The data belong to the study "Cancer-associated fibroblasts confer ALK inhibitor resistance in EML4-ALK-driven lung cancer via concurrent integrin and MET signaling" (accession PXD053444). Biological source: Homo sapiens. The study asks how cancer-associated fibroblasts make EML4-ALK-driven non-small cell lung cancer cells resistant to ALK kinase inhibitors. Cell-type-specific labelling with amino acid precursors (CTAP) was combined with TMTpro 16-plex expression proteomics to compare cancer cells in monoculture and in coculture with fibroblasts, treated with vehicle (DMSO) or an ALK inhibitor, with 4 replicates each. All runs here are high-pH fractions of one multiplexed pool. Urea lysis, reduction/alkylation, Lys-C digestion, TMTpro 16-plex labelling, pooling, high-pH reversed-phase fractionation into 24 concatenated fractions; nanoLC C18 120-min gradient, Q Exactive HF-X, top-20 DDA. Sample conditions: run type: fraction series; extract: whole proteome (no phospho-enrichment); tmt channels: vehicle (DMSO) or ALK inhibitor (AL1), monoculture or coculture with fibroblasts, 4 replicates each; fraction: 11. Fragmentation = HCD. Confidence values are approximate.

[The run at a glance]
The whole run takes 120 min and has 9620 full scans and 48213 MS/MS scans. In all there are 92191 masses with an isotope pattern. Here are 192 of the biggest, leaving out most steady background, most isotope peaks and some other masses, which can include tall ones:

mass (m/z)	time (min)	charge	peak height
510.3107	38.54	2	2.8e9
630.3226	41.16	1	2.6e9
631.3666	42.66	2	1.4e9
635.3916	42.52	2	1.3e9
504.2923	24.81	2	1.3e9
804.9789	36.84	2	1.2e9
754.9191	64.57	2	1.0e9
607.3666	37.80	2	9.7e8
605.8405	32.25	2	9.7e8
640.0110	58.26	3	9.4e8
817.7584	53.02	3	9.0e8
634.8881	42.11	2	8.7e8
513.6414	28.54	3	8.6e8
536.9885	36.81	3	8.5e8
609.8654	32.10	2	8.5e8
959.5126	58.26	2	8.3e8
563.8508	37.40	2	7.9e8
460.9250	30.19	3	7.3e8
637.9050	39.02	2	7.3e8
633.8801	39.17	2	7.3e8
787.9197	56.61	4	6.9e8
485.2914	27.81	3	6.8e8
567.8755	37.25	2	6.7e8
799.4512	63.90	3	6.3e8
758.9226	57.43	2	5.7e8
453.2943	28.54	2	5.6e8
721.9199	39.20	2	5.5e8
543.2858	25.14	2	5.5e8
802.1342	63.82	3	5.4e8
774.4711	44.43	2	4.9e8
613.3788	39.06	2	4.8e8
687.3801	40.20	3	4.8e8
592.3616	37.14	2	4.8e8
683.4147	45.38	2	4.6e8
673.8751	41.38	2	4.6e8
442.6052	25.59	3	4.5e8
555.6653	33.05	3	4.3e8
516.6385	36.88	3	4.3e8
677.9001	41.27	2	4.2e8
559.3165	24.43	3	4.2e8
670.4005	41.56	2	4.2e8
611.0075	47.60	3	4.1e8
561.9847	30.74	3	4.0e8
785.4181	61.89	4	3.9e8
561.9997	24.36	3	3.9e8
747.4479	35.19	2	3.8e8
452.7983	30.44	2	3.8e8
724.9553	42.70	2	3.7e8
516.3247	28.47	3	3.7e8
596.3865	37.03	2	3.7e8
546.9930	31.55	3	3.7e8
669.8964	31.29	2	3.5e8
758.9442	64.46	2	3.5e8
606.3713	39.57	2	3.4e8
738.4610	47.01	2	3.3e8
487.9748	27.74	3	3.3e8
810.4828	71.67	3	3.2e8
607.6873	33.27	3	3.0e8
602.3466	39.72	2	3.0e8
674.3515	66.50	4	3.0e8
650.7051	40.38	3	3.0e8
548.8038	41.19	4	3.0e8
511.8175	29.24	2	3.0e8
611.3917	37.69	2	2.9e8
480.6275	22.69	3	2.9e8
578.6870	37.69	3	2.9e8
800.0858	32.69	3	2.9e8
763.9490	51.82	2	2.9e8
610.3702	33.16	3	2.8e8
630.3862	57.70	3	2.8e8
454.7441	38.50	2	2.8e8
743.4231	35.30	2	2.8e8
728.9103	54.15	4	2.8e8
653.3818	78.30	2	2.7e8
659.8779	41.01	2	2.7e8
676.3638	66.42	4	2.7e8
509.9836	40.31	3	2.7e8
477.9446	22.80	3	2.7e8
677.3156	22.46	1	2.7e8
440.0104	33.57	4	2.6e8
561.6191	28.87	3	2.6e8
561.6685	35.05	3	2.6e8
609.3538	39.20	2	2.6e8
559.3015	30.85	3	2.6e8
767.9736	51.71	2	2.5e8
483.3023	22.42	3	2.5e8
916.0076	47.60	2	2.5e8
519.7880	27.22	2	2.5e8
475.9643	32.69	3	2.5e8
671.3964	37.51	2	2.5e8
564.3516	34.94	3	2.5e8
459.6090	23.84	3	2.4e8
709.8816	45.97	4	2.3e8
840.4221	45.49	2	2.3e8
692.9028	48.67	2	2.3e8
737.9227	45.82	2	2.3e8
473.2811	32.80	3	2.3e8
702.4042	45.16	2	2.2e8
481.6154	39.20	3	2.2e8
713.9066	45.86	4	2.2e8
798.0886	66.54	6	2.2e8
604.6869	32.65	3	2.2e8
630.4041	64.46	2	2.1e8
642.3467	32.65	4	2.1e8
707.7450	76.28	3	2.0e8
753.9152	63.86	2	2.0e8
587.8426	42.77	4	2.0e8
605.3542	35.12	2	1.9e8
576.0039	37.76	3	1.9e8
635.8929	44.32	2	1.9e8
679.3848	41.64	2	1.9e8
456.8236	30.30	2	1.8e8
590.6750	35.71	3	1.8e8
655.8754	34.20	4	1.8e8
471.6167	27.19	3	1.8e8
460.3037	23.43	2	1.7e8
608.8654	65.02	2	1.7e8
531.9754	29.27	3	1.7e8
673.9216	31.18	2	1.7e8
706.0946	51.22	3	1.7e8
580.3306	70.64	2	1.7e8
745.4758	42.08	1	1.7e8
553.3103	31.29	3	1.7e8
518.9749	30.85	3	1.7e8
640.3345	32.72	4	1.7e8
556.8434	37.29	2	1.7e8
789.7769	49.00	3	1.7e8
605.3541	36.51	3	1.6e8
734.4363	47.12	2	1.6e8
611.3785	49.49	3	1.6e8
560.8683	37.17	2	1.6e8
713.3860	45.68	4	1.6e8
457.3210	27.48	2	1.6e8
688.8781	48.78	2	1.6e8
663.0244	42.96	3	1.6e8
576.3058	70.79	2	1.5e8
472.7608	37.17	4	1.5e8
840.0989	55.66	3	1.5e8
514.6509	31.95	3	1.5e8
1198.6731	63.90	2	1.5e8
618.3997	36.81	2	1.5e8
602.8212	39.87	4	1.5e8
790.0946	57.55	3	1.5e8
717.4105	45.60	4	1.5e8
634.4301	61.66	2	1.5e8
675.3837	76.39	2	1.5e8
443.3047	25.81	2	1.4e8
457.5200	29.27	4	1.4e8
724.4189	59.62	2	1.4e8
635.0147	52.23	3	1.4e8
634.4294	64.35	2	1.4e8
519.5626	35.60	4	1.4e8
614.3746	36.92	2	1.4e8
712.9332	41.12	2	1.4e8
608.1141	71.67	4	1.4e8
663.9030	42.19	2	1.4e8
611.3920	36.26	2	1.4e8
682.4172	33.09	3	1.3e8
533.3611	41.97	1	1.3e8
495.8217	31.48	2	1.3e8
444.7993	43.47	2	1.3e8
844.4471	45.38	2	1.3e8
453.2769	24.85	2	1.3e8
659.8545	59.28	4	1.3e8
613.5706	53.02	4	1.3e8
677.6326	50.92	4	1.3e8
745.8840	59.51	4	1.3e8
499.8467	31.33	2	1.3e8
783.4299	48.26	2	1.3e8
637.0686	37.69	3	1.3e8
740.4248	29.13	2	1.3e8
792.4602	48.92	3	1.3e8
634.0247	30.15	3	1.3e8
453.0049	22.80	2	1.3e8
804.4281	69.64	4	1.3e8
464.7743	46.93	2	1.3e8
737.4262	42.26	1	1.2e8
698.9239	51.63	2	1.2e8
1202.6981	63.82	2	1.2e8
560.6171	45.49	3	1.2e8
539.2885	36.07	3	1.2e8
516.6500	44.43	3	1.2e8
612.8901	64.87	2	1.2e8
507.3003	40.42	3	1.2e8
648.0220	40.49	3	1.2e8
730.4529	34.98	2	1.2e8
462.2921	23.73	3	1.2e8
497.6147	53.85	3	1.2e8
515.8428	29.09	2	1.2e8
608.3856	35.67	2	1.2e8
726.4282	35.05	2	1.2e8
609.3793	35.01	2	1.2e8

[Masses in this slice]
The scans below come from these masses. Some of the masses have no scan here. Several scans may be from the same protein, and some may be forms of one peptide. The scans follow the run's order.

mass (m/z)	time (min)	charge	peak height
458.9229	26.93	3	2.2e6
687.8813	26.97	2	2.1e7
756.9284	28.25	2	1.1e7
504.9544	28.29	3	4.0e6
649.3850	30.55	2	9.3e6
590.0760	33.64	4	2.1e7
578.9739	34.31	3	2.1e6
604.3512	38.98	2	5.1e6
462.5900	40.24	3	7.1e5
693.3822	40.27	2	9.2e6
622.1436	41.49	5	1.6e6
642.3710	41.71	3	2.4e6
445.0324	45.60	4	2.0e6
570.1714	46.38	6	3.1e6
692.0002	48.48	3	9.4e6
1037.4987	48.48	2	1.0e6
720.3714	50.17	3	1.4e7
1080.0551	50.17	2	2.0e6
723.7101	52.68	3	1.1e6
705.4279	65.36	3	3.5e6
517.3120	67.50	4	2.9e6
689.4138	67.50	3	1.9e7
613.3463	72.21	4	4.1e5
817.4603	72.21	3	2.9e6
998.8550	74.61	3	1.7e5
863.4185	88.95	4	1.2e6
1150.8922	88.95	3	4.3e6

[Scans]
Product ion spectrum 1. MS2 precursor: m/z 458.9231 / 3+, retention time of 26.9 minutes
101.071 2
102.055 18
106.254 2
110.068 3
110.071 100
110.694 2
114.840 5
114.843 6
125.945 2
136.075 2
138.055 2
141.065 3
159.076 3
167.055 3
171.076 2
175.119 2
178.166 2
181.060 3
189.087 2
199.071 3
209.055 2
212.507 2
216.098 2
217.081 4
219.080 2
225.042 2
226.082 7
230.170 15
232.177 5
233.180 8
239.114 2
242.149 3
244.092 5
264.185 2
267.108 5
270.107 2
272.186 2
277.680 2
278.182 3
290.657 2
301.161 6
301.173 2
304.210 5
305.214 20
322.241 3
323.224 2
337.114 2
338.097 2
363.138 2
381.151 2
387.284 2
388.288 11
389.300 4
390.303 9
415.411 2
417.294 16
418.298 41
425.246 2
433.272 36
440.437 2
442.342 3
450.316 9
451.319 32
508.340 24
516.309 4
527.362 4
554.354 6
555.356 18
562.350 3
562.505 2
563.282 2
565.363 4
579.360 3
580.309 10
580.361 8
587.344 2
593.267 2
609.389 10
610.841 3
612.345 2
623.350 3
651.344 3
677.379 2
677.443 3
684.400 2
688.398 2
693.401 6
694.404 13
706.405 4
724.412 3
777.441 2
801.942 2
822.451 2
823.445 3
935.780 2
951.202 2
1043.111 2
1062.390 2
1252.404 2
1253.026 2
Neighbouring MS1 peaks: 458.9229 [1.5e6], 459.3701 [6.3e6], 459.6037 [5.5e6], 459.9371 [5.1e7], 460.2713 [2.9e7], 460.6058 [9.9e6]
Annotation: 101.071 [Imm-Q], 305.214 [tag ion], 433.272 [b_1], 451.319 [y_1], 508.340 [y_2], 516.309 [b_2-64], 563.282 [b_2-17], 580.309 [b_2], 587.344 [b_3-64], 609.389 [y_3], 623.350 [a_3], 651.344 [b_3], 706.405 [y_4-18], 724.412 [y_4], 777.441 [y_5-18]
Candidate: [TMTpro]-QM[Oxidation]ADTGK[TMTpro]
Assignment confidence: 99%
From: Heterogeneous nuclear ribonucleoprotein U (HNRNPU, Q00839)

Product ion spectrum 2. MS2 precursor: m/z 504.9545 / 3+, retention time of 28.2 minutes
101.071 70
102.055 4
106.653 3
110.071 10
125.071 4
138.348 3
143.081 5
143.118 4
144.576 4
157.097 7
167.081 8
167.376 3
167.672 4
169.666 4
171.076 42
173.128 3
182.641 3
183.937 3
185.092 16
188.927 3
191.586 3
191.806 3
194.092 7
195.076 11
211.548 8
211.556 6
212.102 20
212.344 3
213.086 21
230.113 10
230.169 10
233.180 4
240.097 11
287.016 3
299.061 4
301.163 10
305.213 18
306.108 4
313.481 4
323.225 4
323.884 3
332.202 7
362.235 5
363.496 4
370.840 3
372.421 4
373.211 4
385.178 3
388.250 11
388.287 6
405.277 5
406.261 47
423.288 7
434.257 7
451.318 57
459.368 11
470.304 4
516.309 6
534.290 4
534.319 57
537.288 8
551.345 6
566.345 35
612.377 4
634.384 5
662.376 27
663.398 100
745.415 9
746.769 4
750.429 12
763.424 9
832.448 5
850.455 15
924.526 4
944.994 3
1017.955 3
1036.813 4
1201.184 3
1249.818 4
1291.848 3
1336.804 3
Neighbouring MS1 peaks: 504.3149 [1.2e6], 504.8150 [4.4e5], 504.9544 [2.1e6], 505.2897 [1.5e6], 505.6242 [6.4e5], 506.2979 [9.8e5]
Annotation: 101.071 [Imm-Q], 157.097 [internal SP-28], 167.081 [internal SP-18], 185.092 [internal SP], 212.102 [internal QT-18], 213.086 [internal PD], 230.113 [internal QT], 305.213 [tag ion], 332.202 [y_3^2+], 406.261 [b_1], 451.318 [y_1], 516.309 [b_2-18], 534.319 [b_2], 566.345 [y_2], 634.384 [a_3], 662.376 [b_3], 663.398 [y_3], 745.415 [b_4-18], 750.429 [y_4], 763.424 [b_4], 832.448 [b_5-18], 850.455 [b_5]
Candidate: [TMTpro]-TQQTSPDK[TMTpro]
Assignment confidence: 99%
From: N-alpha-acetyltransferase 15, NatA auxiliary subunit (NAA15, Q9BXJ9)

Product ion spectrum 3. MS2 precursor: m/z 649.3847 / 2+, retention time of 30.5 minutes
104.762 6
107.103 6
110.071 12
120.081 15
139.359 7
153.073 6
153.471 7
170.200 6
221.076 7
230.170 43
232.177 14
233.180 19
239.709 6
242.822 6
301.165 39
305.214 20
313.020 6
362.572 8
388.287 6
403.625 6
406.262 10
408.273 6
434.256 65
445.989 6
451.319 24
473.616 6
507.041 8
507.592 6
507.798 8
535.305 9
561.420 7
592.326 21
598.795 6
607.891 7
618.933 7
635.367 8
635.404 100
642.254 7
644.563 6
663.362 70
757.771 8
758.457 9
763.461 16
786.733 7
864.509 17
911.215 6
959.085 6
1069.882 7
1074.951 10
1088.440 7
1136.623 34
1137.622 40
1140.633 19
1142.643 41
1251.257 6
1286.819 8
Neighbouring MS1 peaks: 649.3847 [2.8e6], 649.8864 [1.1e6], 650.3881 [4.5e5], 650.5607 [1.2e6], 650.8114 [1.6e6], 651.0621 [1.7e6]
Annotation: 305.214 [tag ion], 406.262 [a_1], 434.256 [b_1], 451.319 [y_1], 535.305 [b_2], 592.326 [b_3], 635.367 [a_4], 635.404 [y_3], 663.362 [b_4], 763.461 [y_5], 864.509 [y_6]
Candidate: [TMTpro]-ETGAPSK[TMTpro]
Assignment confidence: 95%
From: RNA-binding protein 10 (RBM10, P98175)

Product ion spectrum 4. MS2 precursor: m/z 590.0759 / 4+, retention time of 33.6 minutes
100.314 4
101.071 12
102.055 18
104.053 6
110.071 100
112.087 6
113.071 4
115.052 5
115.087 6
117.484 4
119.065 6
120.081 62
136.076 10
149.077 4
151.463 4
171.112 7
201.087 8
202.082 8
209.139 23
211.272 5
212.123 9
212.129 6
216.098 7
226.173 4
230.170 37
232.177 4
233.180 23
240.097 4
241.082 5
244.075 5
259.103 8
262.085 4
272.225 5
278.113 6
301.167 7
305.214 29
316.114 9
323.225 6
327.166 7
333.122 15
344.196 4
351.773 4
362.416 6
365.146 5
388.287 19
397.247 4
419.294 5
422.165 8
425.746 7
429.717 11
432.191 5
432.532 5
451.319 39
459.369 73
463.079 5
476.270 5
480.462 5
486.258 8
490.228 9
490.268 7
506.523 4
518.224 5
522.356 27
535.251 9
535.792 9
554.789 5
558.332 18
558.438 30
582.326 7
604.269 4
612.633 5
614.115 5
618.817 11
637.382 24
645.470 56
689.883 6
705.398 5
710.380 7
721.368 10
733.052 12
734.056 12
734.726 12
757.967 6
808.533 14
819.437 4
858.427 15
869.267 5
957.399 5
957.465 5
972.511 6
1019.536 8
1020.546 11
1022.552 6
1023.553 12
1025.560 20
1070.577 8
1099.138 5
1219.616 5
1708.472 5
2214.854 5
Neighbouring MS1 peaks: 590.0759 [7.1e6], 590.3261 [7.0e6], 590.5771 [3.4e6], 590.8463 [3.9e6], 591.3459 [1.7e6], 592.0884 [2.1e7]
Annotation: 101.071 [Imm-Q], 102.055 [Imm-E], 112.087 [Imm-R-17], 120.081 [Imm-F], 305.214 [tag ion], 397.247 [y_4^2+], 425.746 [b_4^2+], 451.319 [y_1], 490.268 [b_5^2+], 522.356 [y_2], 554.789 [b_6^2+], 558.332 [b_2-17], 618.817 [b_7^2+], 637.382 [y_3], 689.883 [y_9^2+], 705.398 [b_3-17]
Candidate: [TMTpro]-RNFQEEQINTRDAK[TMTpro]
Assignment confidence: 99%
From: DnaJ homolog subfamily C member 10 (DNAJC10, Q8IXB1)

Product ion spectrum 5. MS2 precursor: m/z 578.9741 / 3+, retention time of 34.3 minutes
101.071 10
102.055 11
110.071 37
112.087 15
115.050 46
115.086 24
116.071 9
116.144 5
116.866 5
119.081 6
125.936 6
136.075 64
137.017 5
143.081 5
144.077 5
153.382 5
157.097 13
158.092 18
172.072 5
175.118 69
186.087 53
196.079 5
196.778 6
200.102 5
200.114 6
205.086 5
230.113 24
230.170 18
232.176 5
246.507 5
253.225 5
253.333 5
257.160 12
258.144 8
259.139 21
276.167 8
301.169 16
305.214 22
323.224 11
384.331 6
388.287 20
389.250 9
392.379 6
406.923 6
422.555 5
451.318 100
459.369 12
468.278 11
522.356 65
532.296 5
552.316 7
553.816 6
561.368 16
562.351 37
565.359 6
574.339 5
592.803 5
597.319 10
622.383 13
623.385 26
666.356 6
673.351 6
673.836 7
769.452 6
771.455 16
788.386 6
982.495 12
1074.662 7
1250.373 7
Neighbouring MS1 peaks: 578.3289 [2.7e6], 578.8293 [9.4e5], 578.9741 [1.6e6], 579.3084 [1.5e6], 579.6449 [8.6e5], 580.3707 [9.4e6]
Annotation: 102.055 [Imm-E], 112.087 [Imm-R-17], 136.075 [Imm-Y], 158.092 [y_1-17], 175.118 [y_1], 259.139 [y_2-17], 276.167 [y_2], 305.214 [tag ion], 389.250 [y_3], 468.278 [b_1], 552.316 [y_4], 597.319 [b_2], 666.356 [y_5], 673.836 [b_9^2+], 982.495 [y_9]
Candidate: [TMTpro]-YERGSATNYITR
Assignment confidence: 99%
From: Pescadillo homolog (PES1, O00541)

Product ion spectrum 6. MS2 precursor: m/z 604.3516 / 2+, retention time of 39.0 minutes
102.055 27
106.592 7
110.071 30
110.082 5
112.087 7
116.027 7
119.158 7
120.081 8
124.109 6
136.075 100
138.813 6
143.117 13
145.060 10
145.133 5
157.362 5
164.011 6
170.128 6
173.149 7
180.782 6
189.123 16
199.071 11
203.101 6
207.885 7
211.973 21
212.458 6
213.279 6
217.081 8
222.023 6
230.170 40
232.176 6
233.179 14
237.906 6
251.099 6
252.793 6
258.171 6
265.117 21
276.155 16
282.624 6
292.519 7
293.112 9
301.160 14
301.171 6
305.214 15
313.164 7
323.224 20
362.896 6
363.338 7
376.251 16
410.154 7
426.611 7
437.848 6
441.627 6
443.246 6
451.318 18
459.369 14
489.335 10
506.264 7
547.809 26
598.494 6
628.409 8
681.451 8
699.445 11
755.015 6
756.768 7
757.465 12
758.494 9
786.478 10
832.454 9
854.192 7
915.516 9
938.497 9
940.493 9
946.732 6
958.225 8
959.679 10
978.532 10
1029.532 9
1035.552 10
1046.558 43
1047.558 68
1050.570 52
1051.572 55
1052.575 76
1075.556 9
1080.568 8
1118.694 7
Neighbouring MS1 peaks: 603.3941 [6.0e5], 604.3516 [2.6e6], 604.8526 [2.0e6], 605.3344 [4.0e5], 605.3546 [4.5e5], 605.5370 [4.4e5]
Annotation: 102.055 [Imm-E], 112.087 [Imm-R-17], 189.123 [y_2], 276.155 [y_3], 305.214 [tag ion], 376.251 [b_1], 489.335 [b_2], 628.409 [b_3-17], 699.445 [b_4-17], 786.478 [b_5-17], 832.454 [y_8], 915.516 [b_6-17]
Candidate: [TMTpro]-ALRASESGI
Assignment confidence: 90%
From: Adhesion G protein-coupled receptor E5 (ADGRE5, P48960)

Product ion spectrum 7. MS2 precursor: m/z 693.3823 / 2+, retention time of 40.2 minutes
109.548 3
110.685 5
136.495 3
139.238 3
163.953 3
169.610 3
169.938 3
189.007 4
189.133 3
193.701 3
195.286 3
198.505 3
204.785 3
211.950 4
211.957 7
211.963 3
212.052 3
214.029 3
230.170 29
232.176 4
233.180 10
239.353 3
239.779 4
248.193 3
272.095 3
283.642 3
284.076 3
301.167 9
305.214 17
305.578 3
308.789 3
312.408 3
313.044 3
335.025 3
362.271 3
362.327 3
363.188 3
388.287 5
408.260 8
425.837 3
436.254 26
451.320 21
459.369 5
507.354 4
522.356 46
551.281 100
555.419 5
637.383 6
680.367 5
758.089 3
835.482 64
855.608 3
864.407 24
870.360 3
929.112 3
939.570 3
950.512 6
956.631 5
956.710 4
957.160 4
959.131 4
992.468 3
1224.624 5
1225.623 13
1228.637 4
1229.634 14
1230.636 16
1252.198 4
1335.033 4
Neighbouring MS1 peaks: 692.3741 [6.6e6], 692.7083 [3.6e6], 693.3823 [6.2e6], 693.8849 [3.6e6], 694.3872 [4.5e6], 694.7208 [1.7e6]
Annotation: 305.214 [tag ion], 408.260 [a_1], 436.254 [b_1], 451.320 [y_1], 522.356 [y_2], 551.281 [b_2], 637.383 [y_3], 835.482 [y_5], 864.407 [b_5], 950.512 [y_6]
Candidate: [TMTpro]-MDPTDAK[TMTpro]
Assignment confidence: 95%
From: Hsp90 co-chaperone Cdc37 (CDC37, Q16543)

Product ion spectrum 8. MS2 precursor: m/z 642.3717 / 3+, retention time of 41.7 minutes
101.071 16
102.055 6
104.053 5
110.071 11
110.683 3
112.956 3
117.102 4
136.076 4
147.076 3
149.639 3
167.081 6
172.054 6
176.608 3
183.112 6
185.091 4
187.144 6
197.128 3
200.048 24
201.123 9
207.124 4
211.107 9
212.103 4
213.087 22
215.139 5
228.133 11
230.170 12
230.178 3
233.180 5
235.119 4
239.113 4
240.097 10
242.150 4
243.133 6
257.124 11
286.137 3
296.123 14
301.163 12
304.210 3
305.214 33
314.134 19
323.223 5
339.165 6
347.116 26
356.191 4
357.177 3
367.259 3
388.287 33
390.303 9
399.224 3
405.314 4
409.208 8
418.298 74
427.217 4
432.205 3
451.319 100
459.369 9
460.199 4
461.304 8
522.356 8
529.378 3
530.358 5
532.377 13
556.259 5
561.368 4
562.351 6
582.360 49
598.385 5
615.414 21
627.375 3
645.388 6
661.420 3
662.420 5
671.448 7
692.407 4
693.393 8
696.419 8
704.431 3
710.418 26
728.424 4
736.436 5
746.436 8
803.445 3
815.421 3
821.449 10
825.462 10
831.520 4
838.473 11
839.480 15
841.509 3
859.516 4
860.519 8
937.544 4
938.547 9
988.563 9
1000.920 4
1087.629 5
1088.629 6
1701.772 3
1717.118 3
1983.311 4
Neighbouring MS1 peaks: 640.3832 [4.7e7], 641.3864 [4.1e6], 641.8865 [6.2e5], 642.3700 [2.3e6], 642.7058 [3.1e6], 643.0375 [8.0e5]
Annotation: 101.071 [Imm-Q], 102.055 [Imm-E], 104.053 [Imm-M], 296.123 [internal PDT-18], 305.214 [tag ion], 314.134 [internal PDT], 339.165 [internal EVQ-18], 356.191 [internal VQQ], 357.177 [internal EVQ], 405.314 [a_1], 427.217 [internal PDTI], 451.319 [y_1], 530.358 [b_2], 556.259 [internal PDTIE], 582.360 [y_2], 627.375 [b_3-18], 645.388 [b_3], 692.407 [y_3-18], 693.393 [y_3-17], 710.418 [y_3], 728.424 [b_4-18], 746.436 [b_4], 821.449 [y_4-17], 831.520 [a_5], 838.473 [y_4], 841.509 [b_5-18], 859.516 [b_5], 937.544 [y_5], 988.563 [b_6], 1087.629 [b_7]
Candidate: K[TMTpro]PDTIEVQQMK[TMTpro]
Assignment confidence: 98%
From: Radixin (RDX, P35241) (or a close relative)

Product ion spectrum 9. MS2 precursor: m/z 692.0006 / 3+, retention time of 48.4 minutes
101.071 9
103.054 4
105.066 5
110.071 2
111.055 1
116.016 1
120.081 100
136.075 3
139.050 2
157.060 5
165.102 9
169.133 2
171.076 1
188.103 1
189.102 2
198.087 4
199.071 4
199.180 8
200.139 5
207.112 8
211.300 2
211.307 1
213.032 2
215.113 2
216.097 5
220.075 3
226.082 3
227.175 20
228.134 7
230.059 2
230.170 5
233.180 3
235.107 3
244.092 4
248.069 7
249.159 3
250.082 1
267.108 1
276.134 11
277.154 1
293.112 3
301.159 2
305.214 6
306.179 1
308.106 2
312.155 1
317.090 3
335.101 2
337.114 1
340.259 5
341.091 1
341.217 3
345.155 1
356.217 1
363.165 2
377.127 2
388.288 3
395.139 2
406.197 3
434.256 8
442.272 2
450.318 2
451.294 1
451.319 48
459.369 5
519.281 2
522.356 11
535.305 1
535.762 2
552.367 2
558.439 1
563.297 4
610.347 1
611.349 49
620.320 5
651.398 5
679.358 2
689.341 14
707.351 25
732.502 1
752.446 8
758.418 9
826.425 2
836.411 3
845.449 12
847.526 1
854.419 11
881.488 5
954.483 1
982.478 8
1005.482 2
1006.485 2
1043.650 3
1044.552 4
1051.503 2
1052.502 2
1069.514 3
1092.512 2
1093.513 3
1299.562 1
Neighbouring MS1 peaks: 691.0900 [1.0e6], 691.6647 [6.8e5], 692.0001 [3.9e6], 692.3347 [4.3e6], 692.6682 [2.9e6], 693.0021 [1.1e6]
Annotation: 101.071 [Imm-Q], 120.081 [Imm-F], 188.103 [internal QS-28], 198.087 [internal QS-18], 207.112 [internal SF-28], 216.097 [internal QS], 220.075 [internal SC[Carbamidomethyl]-28], 230.059 [internal SC[Carbamidomethyl]-18], 235.107 [internal SF], 248.069 [internal SC[Carbamidomethyl]], 276.134 [internal FQ], 305.214 [tag ion], 306.179 [y_2^2+], 308.106 [internal FC[Carbamidomethyl]], 317.090 [internal SC[Carbamidomethyl]S-18], 335.101 [internal SC[Carbamidomethyl]S], 345.155 [internal SFQ-18], 363.165 [internal SFQ], 377.127 [internal C[Carbamidomethyl]SF-18], 395.139 [internal C[Carbamidomethyl]SF], 434.256 [b_1], 451.319 [y_1], 535.305 [a_2], 563.297 [b_2], 611.349 [y_2], 620.320 [b_3], 679.358 [a_4], 689.341 [b_4-18], 707.351 [b_4], 758.418 [y_3], 826.425 [a_5], 836.411 [b_5-18], 845.449 [y_4], 854.419 [b_5], 954.483 [a_6], 982.478 [b_6], 1005.482 [y_5], 1006.485 [y_5 isotope], 1051.503 [b_7-18], 1052.502 [b_7-18 isotope], 1069.514 [b_7], 1092.512 [y_6]
Candidate: [TMTpro]-EEGSFQSC[Carbamidomethyl]SFC[Carbamidomethyl]K[TMTpro]
Assignment confidence: 99%
From: Gremlin-1 (GREM1, O60565)

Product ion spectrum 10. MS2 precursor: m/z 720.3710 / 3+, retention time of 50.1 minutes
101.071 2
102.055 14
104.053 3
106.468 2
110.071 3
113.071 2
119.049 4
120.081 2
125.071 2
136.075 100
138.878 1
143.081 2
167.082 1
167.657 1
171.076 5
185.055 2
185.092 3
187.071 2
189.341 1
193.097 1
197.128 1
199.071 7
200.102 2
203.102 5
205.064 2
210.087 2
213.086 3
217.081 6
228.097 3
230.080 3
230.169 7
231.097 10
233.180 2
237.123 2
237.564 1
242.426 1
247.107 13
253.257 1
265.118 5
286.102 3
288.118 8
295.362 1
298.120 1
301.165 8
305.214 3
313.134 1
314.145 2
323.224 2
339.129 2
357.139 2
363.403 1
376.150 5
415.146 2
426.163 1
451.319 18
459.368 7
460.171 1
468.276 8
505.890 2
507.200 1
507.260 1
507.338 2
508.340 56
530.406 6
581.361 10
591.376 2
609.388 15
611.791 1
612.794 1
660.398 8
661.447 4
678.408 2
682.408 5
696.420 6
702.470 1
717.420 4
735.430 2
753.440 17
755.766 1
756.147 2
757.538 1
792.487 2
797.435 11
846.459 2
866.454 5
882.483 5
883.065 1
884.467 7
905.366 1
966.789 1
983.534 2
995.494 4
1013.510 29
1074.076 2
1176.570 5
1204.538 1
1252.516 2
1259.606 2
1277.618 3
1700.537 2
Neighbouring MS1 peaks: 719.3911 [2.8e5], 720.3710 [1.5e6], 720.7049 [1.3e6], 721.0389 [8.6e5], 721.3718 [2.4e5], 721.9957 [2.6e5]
Annotation: 102.055 [Imm-E], 136.075 [Imm-Y], 187.071 [internal EG], 199.071 [internal TD-18], 203.102 [internal TE-28], 213.086 [internal TE-18], 217.081 [internal TD], 231.097 [internal TE], 237.123 [internal YT-28], 247.107 [internal YT-18], 265.118 [internal YT], 288.118 [internal TEG], 305.214 [tag ion], 451.319 [y_1], 468.276 [b_1], 508.340 [y_2], 581.361 [b_2], 591.376 [y_3-18], 609.388 [y_3], 678.408 [y_4-18], 682.408 [b_3], 696.420 [y_4], 735.430 [y_5-18], 753.440 [y_5], 797.435 [b_4], 866.454 [b_5-18], 882.483 [y_6], 884.467 [b_5], 983.534 [y_7], 995.494 [b_6-18], 1013.510 [b_6], 1176.570 [b_7], 1259.606 [b_8-18], 1277.618 [b_8]
Candidate: [TMTpro]-YLTDSEYTEGSTGK[TMTpro]
Assignment confidence: 99%
From: Transient receptor potential cation channel subfamily V member 2 (TRPV2, Q9Y5S1)

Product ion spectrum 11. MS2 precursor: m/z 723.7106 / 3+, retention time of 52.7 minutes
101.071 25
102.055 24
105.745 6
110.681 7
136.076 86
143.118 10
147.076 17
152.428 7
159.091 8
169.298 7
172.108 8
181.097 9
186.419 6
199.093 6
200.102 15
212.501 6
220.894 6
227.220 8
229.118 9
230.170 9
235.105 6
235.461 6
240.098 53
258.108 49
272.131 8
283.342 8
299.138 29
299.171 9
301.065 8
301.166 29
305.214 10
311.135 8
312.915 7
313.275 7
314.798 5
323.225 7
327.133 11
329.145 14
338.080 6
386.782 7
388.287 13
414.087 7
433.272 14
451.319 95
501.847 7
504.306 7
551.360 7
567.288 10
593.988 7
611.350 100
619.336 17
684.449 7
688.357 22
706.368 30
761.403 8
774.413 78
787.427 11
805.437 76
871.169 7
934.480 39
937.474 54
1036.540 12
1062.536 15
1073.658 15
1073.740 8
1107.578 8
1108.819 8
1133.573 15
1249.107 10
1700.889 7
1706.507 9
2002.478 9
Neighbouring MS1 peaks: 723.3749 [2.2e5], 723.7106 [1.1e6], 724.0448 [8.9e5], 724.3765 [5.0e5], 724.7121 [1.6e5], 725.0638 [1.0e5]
Annotation: 101.071 [Imm-Q], 102.055 [Imm-E], 136.076 [Imm-Y], 172.108 [internal QA-28], 200.102 [internal QA], 229.118 [internal VE], 240.098 [internal EQ-18], 258.108 [internal EQ], 299.138 [internal YY-28], 299.171 [internal QAV], 305.214 [tag ion], 311.135 [internal EQA-18], 327.133 [internal YY], 329.145 [internal EQA], 433.272 [b_1], 451.319 [y_1], 504.306 [b_2], 611.350 [y_2], 619.336 [b_3], 688.357 [b_4-18], 706.368 [b_4], 774.413 [y_3], 787.427 [b_5-18], 805.437 [b_5], 934.480 [b_6], 937.474 [y_4], 1036.540 [y_5], 1062.536 [b_7], 1107.578 [y_6], 1133.573 [b_8]
Candidate: [TMTpro]-QADSVEQAVYYC[Carbamidomethyl]K[TMTpro]
Assignment confidence: 99%
From: Activity-dependent neuroprotector homeobox protein (ADNP, Q9H2P0)

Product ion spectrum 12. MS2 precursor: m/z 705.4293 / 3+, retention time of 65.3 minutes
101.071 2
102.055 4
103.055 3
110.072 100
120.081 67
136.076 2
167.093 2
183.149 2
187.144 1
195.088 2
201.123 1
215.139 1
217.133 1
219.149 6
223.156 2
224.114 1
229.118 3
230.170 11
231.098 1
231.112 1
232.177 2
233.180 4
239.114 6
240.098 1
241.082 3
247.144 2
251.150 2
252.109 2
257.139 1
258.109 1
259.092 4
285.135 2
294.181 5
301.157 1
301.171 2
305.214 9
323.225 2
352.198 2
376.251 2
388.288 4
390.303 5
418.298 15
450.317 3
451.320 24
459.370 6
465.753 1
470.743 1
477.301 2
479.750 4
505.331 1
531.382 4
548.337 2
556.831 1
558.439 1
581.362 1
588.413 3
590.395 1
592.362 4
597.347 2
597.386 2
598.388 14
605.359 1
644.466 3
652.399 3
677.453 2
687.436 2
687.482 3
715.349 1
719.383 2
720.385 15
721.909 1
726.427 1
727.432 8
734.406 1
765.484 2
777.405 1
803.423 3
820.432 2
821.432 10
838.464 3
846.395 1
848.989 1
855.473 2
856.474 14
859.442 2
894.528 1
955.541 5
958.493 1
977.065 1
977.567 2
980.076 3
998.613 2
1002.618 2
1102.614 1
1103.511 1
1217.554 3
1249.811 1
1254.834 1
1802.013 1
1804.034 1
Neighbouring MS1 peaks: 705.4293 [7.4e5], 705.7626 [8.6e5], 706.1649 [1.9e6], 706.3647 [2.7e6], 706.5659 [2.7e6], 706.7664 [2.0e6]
Annotation: 101.071 [Imm-Q], 102.055 [Imm-E], 120.081 [Imm-F], 305.214 [tag ion], 390.303 [a_1], 418.298 [b_1], 451.320 [y_1], 531.382 [b_2], 556.831 [y_6^2+], 590.395 [y_2-17], 644.466 [b_3], 848.989 [y_11^2+], 998.613 [y_5], 1002.618 [b_6]
Candidate: [TMTpro]-ILLTQENPFFRK[TMTpro]
Assignment confidence: 85%
Other contenders: something else 15%
From: RNA cytosine C(5)-methyltransferase NSUN2 (NSUN2, Q08J23)
Apparently also in the isolation window: [TMTpro]-ATAGDTHLGGEDFDNRLVNHFVEEFK[TMTpro] (5+, m/z 706.16): 477.301 [b_2], 548.337 [b_3], 598.388 [y_2], 605.359 [b_4], 720.385 [b_5], 727.432 [y_3], 821.432 [b_6], 856.474 [y_4], 955.541 [y_5], 958.493 [b_7], 1102.614 [y_6]

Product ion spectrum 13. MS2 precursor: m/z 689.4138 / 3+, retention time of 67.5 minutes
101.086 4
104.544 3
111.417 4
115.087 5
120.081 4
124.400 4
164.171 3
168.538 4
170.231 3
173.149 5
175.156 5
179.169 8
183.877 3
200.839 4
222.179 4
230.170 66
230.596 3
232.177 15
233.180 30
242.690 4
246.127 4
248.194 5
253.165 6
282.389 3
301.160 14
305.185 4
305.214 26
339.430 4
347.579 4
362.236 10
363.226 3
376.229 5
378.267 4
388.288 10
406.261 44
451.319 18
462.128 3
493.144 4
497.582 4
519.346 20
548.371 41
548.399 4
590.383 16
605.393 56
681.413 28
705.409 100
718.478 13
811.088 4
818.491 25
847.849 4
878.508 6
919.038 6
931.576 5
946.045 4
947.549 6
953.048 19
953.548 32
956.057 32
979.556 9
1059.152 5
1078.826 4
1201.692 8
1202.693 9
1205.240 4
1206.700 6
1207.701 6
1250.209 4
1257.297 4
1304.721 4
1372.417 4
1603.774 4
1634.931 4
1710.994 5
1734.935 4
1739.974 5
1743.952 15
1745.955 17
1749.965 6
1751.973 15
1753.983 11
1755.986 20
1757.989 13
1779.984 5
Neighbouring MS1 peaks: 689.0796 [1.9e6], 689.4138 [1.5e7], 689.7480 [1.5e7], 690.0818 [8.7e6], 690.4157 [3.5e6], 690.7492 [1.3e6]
Annotation: 305.214 [tag ion], 378.267 [a_1], 406.261 [b_1], 451.319 [y_1], 519.346 [b_2], 548.371 [y_2], 590.383 [b_3], 605.393 [y_3], 681.413 [y_9^2+], 705.409 [b_4], 718.478 [y_4], 818.491 [b_5], 878.508 [y_5], 931.576 [b_6], 979.556 [y_6]
Candidate: [TMTpro]-TIADIIRTC[Carbamidomethyl]LGPK[TMTpro]
Assignment confidence: 99%
From: T-complex protein 1 subunit gamma (CCT3, P49368)

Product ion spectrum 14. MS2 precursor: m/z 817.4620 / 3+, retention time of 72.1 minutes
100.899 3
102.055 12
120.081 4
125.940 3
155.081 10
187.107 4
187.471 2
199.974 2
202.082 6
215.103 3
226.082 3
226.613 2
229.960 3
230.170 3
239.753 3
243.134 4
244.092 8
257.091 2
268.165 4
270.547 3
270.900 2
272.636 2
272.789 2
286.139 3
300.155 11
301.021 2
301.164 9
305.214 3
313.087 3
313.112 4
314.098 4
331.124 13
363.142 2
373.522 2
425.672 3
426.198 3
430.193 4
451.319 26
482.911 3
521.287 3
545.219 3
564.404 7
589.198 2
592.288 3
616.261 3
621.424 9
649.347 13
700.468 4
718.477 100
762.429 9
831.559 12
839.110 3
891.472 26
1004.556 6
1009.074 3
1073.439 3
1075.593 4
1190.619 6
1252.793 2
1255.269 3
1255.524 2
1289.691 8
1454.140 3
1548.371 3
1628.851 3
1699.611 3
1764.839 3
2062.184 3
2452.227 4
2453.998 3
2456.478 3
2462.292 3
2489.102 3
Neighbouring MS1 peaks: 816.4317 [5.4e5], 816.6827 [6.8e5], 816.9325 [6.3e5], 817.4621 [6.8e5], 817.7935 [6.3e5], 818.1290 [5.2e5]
Annotation: 102.055 [Imm-E], 155.081 [internal PG], 187.107 [internal VS], 202.082 [internal SN], 215.103 [internal DV], 226.082 [internal NE-18], 243.134 [internal LE], 244.092 [internal NE], 268.165 [internal LPG], 286.139 [internal ADV], 300.155 [internal LAD], 305.214 [tag ion], 313.112 [internal SNE-18], 331.124 [internal SNE], 430.193 [internal VSNE], 451.319 [y_1], 521.287 [b_2], 564.404 [y_2], 621.424 [y_3], 649.347 [b_4], 700.468 [y_4-18], 718.477 [y_4], 762.429 [b_5], 831.559 [y_5], 891.472 [b_6], 1004.556 [b_7], 1075.593 [b_8], 1190.619 [b_9], 1289.691 [b_10]
Candidate: [TMTpro]-SEGALELADVSNELPGLK[TMTpro]
Assignment confidence: 99%
From: RNA cytosine C(5)-methyltransferase NSUN2 (NSUN2, Q08J23)

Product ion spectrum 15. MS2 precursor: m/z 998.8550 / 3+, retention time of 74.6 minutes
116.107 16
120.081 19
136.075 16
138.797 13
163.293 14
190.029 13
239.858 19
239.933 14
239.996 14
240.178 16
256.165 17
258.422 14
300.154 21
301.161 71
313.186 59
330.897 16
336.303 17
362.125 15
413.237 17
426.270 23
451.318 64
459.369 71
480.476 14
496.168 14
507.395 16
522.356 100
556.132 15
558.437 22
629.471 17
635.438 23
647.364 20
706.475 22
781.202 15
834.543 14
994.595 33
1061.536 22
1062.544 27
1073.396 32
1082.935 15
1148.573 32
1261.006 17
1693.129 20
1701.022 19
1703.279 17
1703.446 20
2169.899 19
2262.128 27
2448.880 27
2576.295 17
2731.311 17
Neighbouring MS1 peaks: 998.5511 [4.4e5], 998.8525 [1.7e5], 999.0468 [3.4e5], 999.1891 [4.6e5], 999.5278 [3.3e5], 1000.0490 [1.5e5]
Annotation: 256.165 [internal AIA], 300.154 [internal LDA], 413.237 [internal ILDA], 451.318 [y_1], 522.356 [y_2], 635.438 [y_3], 647.364 [b_3], 706.475 [y_4], 1061.536 [b_7], 1062.544 [b_7 isotope], 1148.573 [b_8], 2576.295 [y_22]
Candidate: [TMTpro]-NEVEEGVSPSQPSMDGILDAIAK[TMTpro]
Assignment confidence: 90%
From: Exocyst complex component 3 (EXOC3, O60645)

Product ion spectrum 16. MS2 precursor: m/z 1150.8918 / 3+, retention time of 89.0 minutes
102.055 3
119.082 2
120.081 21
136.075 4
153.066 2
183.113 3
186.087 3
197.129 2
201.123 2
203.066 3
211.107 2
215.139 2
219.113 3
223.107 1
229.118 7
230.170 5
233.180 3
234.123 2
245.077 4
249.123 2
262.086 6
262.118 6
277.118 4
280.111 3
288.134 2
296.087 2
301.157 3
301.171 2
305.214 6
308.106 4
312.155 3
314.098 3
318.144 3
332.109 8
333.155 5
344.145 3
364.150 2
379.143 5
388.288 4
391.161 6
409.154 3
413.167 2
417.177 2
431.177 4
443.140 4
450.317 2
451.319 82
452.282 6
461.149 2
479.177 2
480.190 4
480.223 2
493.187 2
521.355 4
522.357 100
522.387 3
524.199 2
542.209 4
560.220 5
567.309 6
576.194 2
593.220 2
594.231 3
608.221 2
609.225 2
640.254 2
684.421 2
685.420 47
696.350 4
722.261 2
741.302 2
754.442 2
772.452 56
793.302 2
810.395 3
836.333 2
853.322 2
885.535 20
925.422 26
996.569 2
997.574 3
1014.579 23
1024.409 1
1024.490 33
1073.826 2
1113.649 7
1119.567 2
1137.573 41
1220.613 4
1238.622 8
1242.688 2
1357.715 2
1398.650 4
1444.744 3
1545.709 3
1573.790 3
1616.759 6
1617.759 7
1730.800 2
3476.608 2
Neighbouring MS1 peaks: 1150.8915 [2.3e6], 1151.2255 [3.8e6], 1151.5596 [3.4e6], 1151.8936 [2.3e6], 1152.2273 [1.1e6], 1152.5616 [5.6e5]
Annotation: 102.055 [Imm-E], 120.081 [Imm-F], 136.075 [Imm-Y], 183.113 [internal LS-18], 186.087 [internal AN], 197.129 [internal IT-18], 201.123 [internal LS], 203.066 [internal SD], 211.107 [internal EV-18], 215.139 [internal IT], 219.113 [internal FA], 229.118 [internal EV], 234.123 [internal NF-28], 245.077 [internal DE], 249.123 [internal FE-28], 262.086 [internal TC[Carbamidomethyl]], 262.118 [internal NF], 277.118 [internal FE], 280.111 [internal C[Carbamidomethyl]F-28], 305.214 [tag ion], 308.106 [internal C[Carbamidomethyl]F], 314.098 [internal ESD-18], 332.109 [internal ESD], 333.155 [internal FAN], 344.145 [internal DEV], 364.150 [internal FES], 379.143 [internal C[Carbamidomethyl]FA], 391.161 [internal NFE], 409.154 [internal TC[Carbamidomethyl]F], 431.177 [internal SDEV], 451.319 [y_1], 452.282 [b_1], 461.149 [internal ESDE], 479.177 [internal FESD], 480.190 [internal TC[Carbamidomethyl]FA], 480.223 [internal FANF], 493.187 [internal C[Carbamidomethyl]FAN], 522.357 [y_2], 567.309 [b_2], 685.420 [y_3], 696.350 [b_3], 754.442 [y_4-18], 772.452 [y_4], 810.395 [b_4], 885.535 [y_5], 925.422 [b_5], 996.569 [y_6-18], 997.574 [y_6-18 isotope], 1014.579 [y_6], 1024.490 [b_6], 1113.649 [y_7], 1119.567 [b_7-18], 1137.573 [b_7], 1220.613 [b_8-18], 1238.622 [b_8], 1242.688 [y_8], 1357.715 [y_9], 1398.650 [b_9], 1444.744 [y_10], 1545.709 [b_10], 1573.790 [y_11], 1616.759 [b_11], 1617.759 [b_11 isotope], 1730.800 [b_12]
Candidate: [TMTpro]-FDENDVITC[Carbamidomethyl]FANFESDEVELSYAK[TMTpro]
Assignment confidence: 99%
From: Heterogeneous nuclear ribonucleoprotein U (HNRNPU, Q00839)

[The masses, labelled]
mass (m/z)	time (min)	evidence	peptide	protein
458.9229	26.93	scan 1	[TMTpro]-QM[Oxidation]ADTGK[TMTpro]	HNRNPU
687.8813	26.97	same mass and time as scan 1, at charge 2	[TMTpro]-QM[Oxidation]ADTGK[TMTpro]	HNRNPU
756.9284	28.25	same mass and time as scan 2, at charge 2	[TMTpro]-TQQTSPDK[TMTpro]	NAA15
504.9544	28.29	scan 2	[TMTpro]-TQQTSPDK[TMTpro]	NAA15
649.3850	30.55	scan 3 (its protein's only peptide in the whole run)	[TMTpro]-ETGAPSK[TMTpro]	RBM10 (rests on one peptide)
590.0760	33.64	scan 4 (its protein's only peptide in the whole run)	[TMTpro]-RNFQEEQINTRDAK[TMTpro]	DNAJC10 (rests on one peptide)
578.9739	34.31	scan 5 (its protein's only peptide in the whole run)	[TMTpro]-YERGSATNYITR	PES1 (rests on one peptide)
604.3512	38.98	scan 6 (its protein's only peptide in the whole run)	[TMTpro]-ALRASESGI	ADGRE5 (rests on one peptide)
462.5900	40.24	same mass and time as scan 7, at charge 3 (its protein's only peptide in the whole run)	[TMTpro]-MDPTDAK[TMTpro]	CDC37 (rests on one peptide)
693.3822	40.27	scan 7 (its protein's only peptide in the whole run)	[TMTpro]-MDPTDAK[TMTpro]	CDC37 (rests on one peptide)
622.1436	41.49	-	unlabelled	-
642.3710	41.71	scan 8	K[TMTpro]PDTIEVQQMK[TMTpro]	RDX (or a close relative)
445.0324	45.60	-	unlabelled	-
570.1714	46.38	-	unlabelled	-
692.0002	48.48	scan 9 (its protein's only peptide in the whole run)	[TMTpro]-EEGSFQSC[Carbamidomethyl]SFC[Carbamidomethyl]K[TMTpro]	GREM1 (rests on one peptide)
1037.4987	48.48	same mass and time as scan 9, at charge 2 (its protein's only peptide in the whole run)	[TMTpro]-EEGSFQSC[Carbamidomethyl]SFC[Carbamidomethyl]K[TMTpro]	GREM1 (rests on one peptide)
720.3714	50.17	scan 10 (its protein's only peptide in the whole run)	[TMTpro]-YLTDSEYTEGSTGK[TMTpro]	TRPV2 (rests on one peptide)
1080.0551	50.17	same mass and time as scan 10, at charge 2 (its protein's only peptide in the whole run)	[TMTpro]-YLTDSEYTEGSTGK[TMTpro]	TRPV2 (rests on one peptide)
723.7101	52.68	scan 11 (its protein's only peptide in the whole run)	[TMTpro]-QADSVEQAVYYC[Carbamidomethyl]K[TMTpro]	ADNP (rests on one peptide)
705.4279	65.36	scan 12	[TMTpro]-ILLTQENPFFRK[TMTpro]	NSUN2
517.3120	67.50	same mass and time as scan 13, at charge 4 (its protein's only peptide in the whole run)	[TMTpro]-TIADIIRTC[Carbamidomethyl]LGPK[TMTpro]	CCT3 (rests on one peptide)
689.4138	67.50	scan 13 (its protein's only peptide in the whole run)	[TMTpro]-TIADIIRTC[Carbamidomethyl]LGPK[TMTpro]	CCT3 (rests on one peptide)
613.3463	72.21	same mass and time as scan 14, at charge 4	[TMTpro]-SEGALELADVSNELPGLK[TMTpro]	NSUN2
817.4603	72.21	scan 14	[TMTpro]-SEGALELADVSNELPGLK[TMTpro]	NSUN2
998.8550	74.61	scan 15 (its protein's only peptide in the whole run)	[TMTpro]-NEVEEGVSPSQPSMDGILDAIAK[TMTpro]	EXOC3 (rests on one peptide)
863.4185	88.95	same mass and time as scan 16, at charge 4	[TMTpro]-FDENDVITC[Carbamidomethyl]FANFESDEVELSYAK[TMTpro]	HNRNPU
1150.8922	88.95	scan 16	[TMTpro]-FDENDVITC[Carbamidomethyl]FANFESDEVELSYAK[TMTpro]	HNRNPU

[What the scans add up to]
- Scans 1 and 16: 2 peptides of Heterogeneous nuclear ribonucleoprotein U (HNRNPU, Q00839). These scans cover residues 400-423 and 545-551 of its 825 residues.
- Scans 12 and 14: 2 peptides of RNA cytosine C(5)-methyltransferase NSUN2 (NSUN2, Q08J23). These scans cover residues 339-356 and 629-640 of its 767 residues.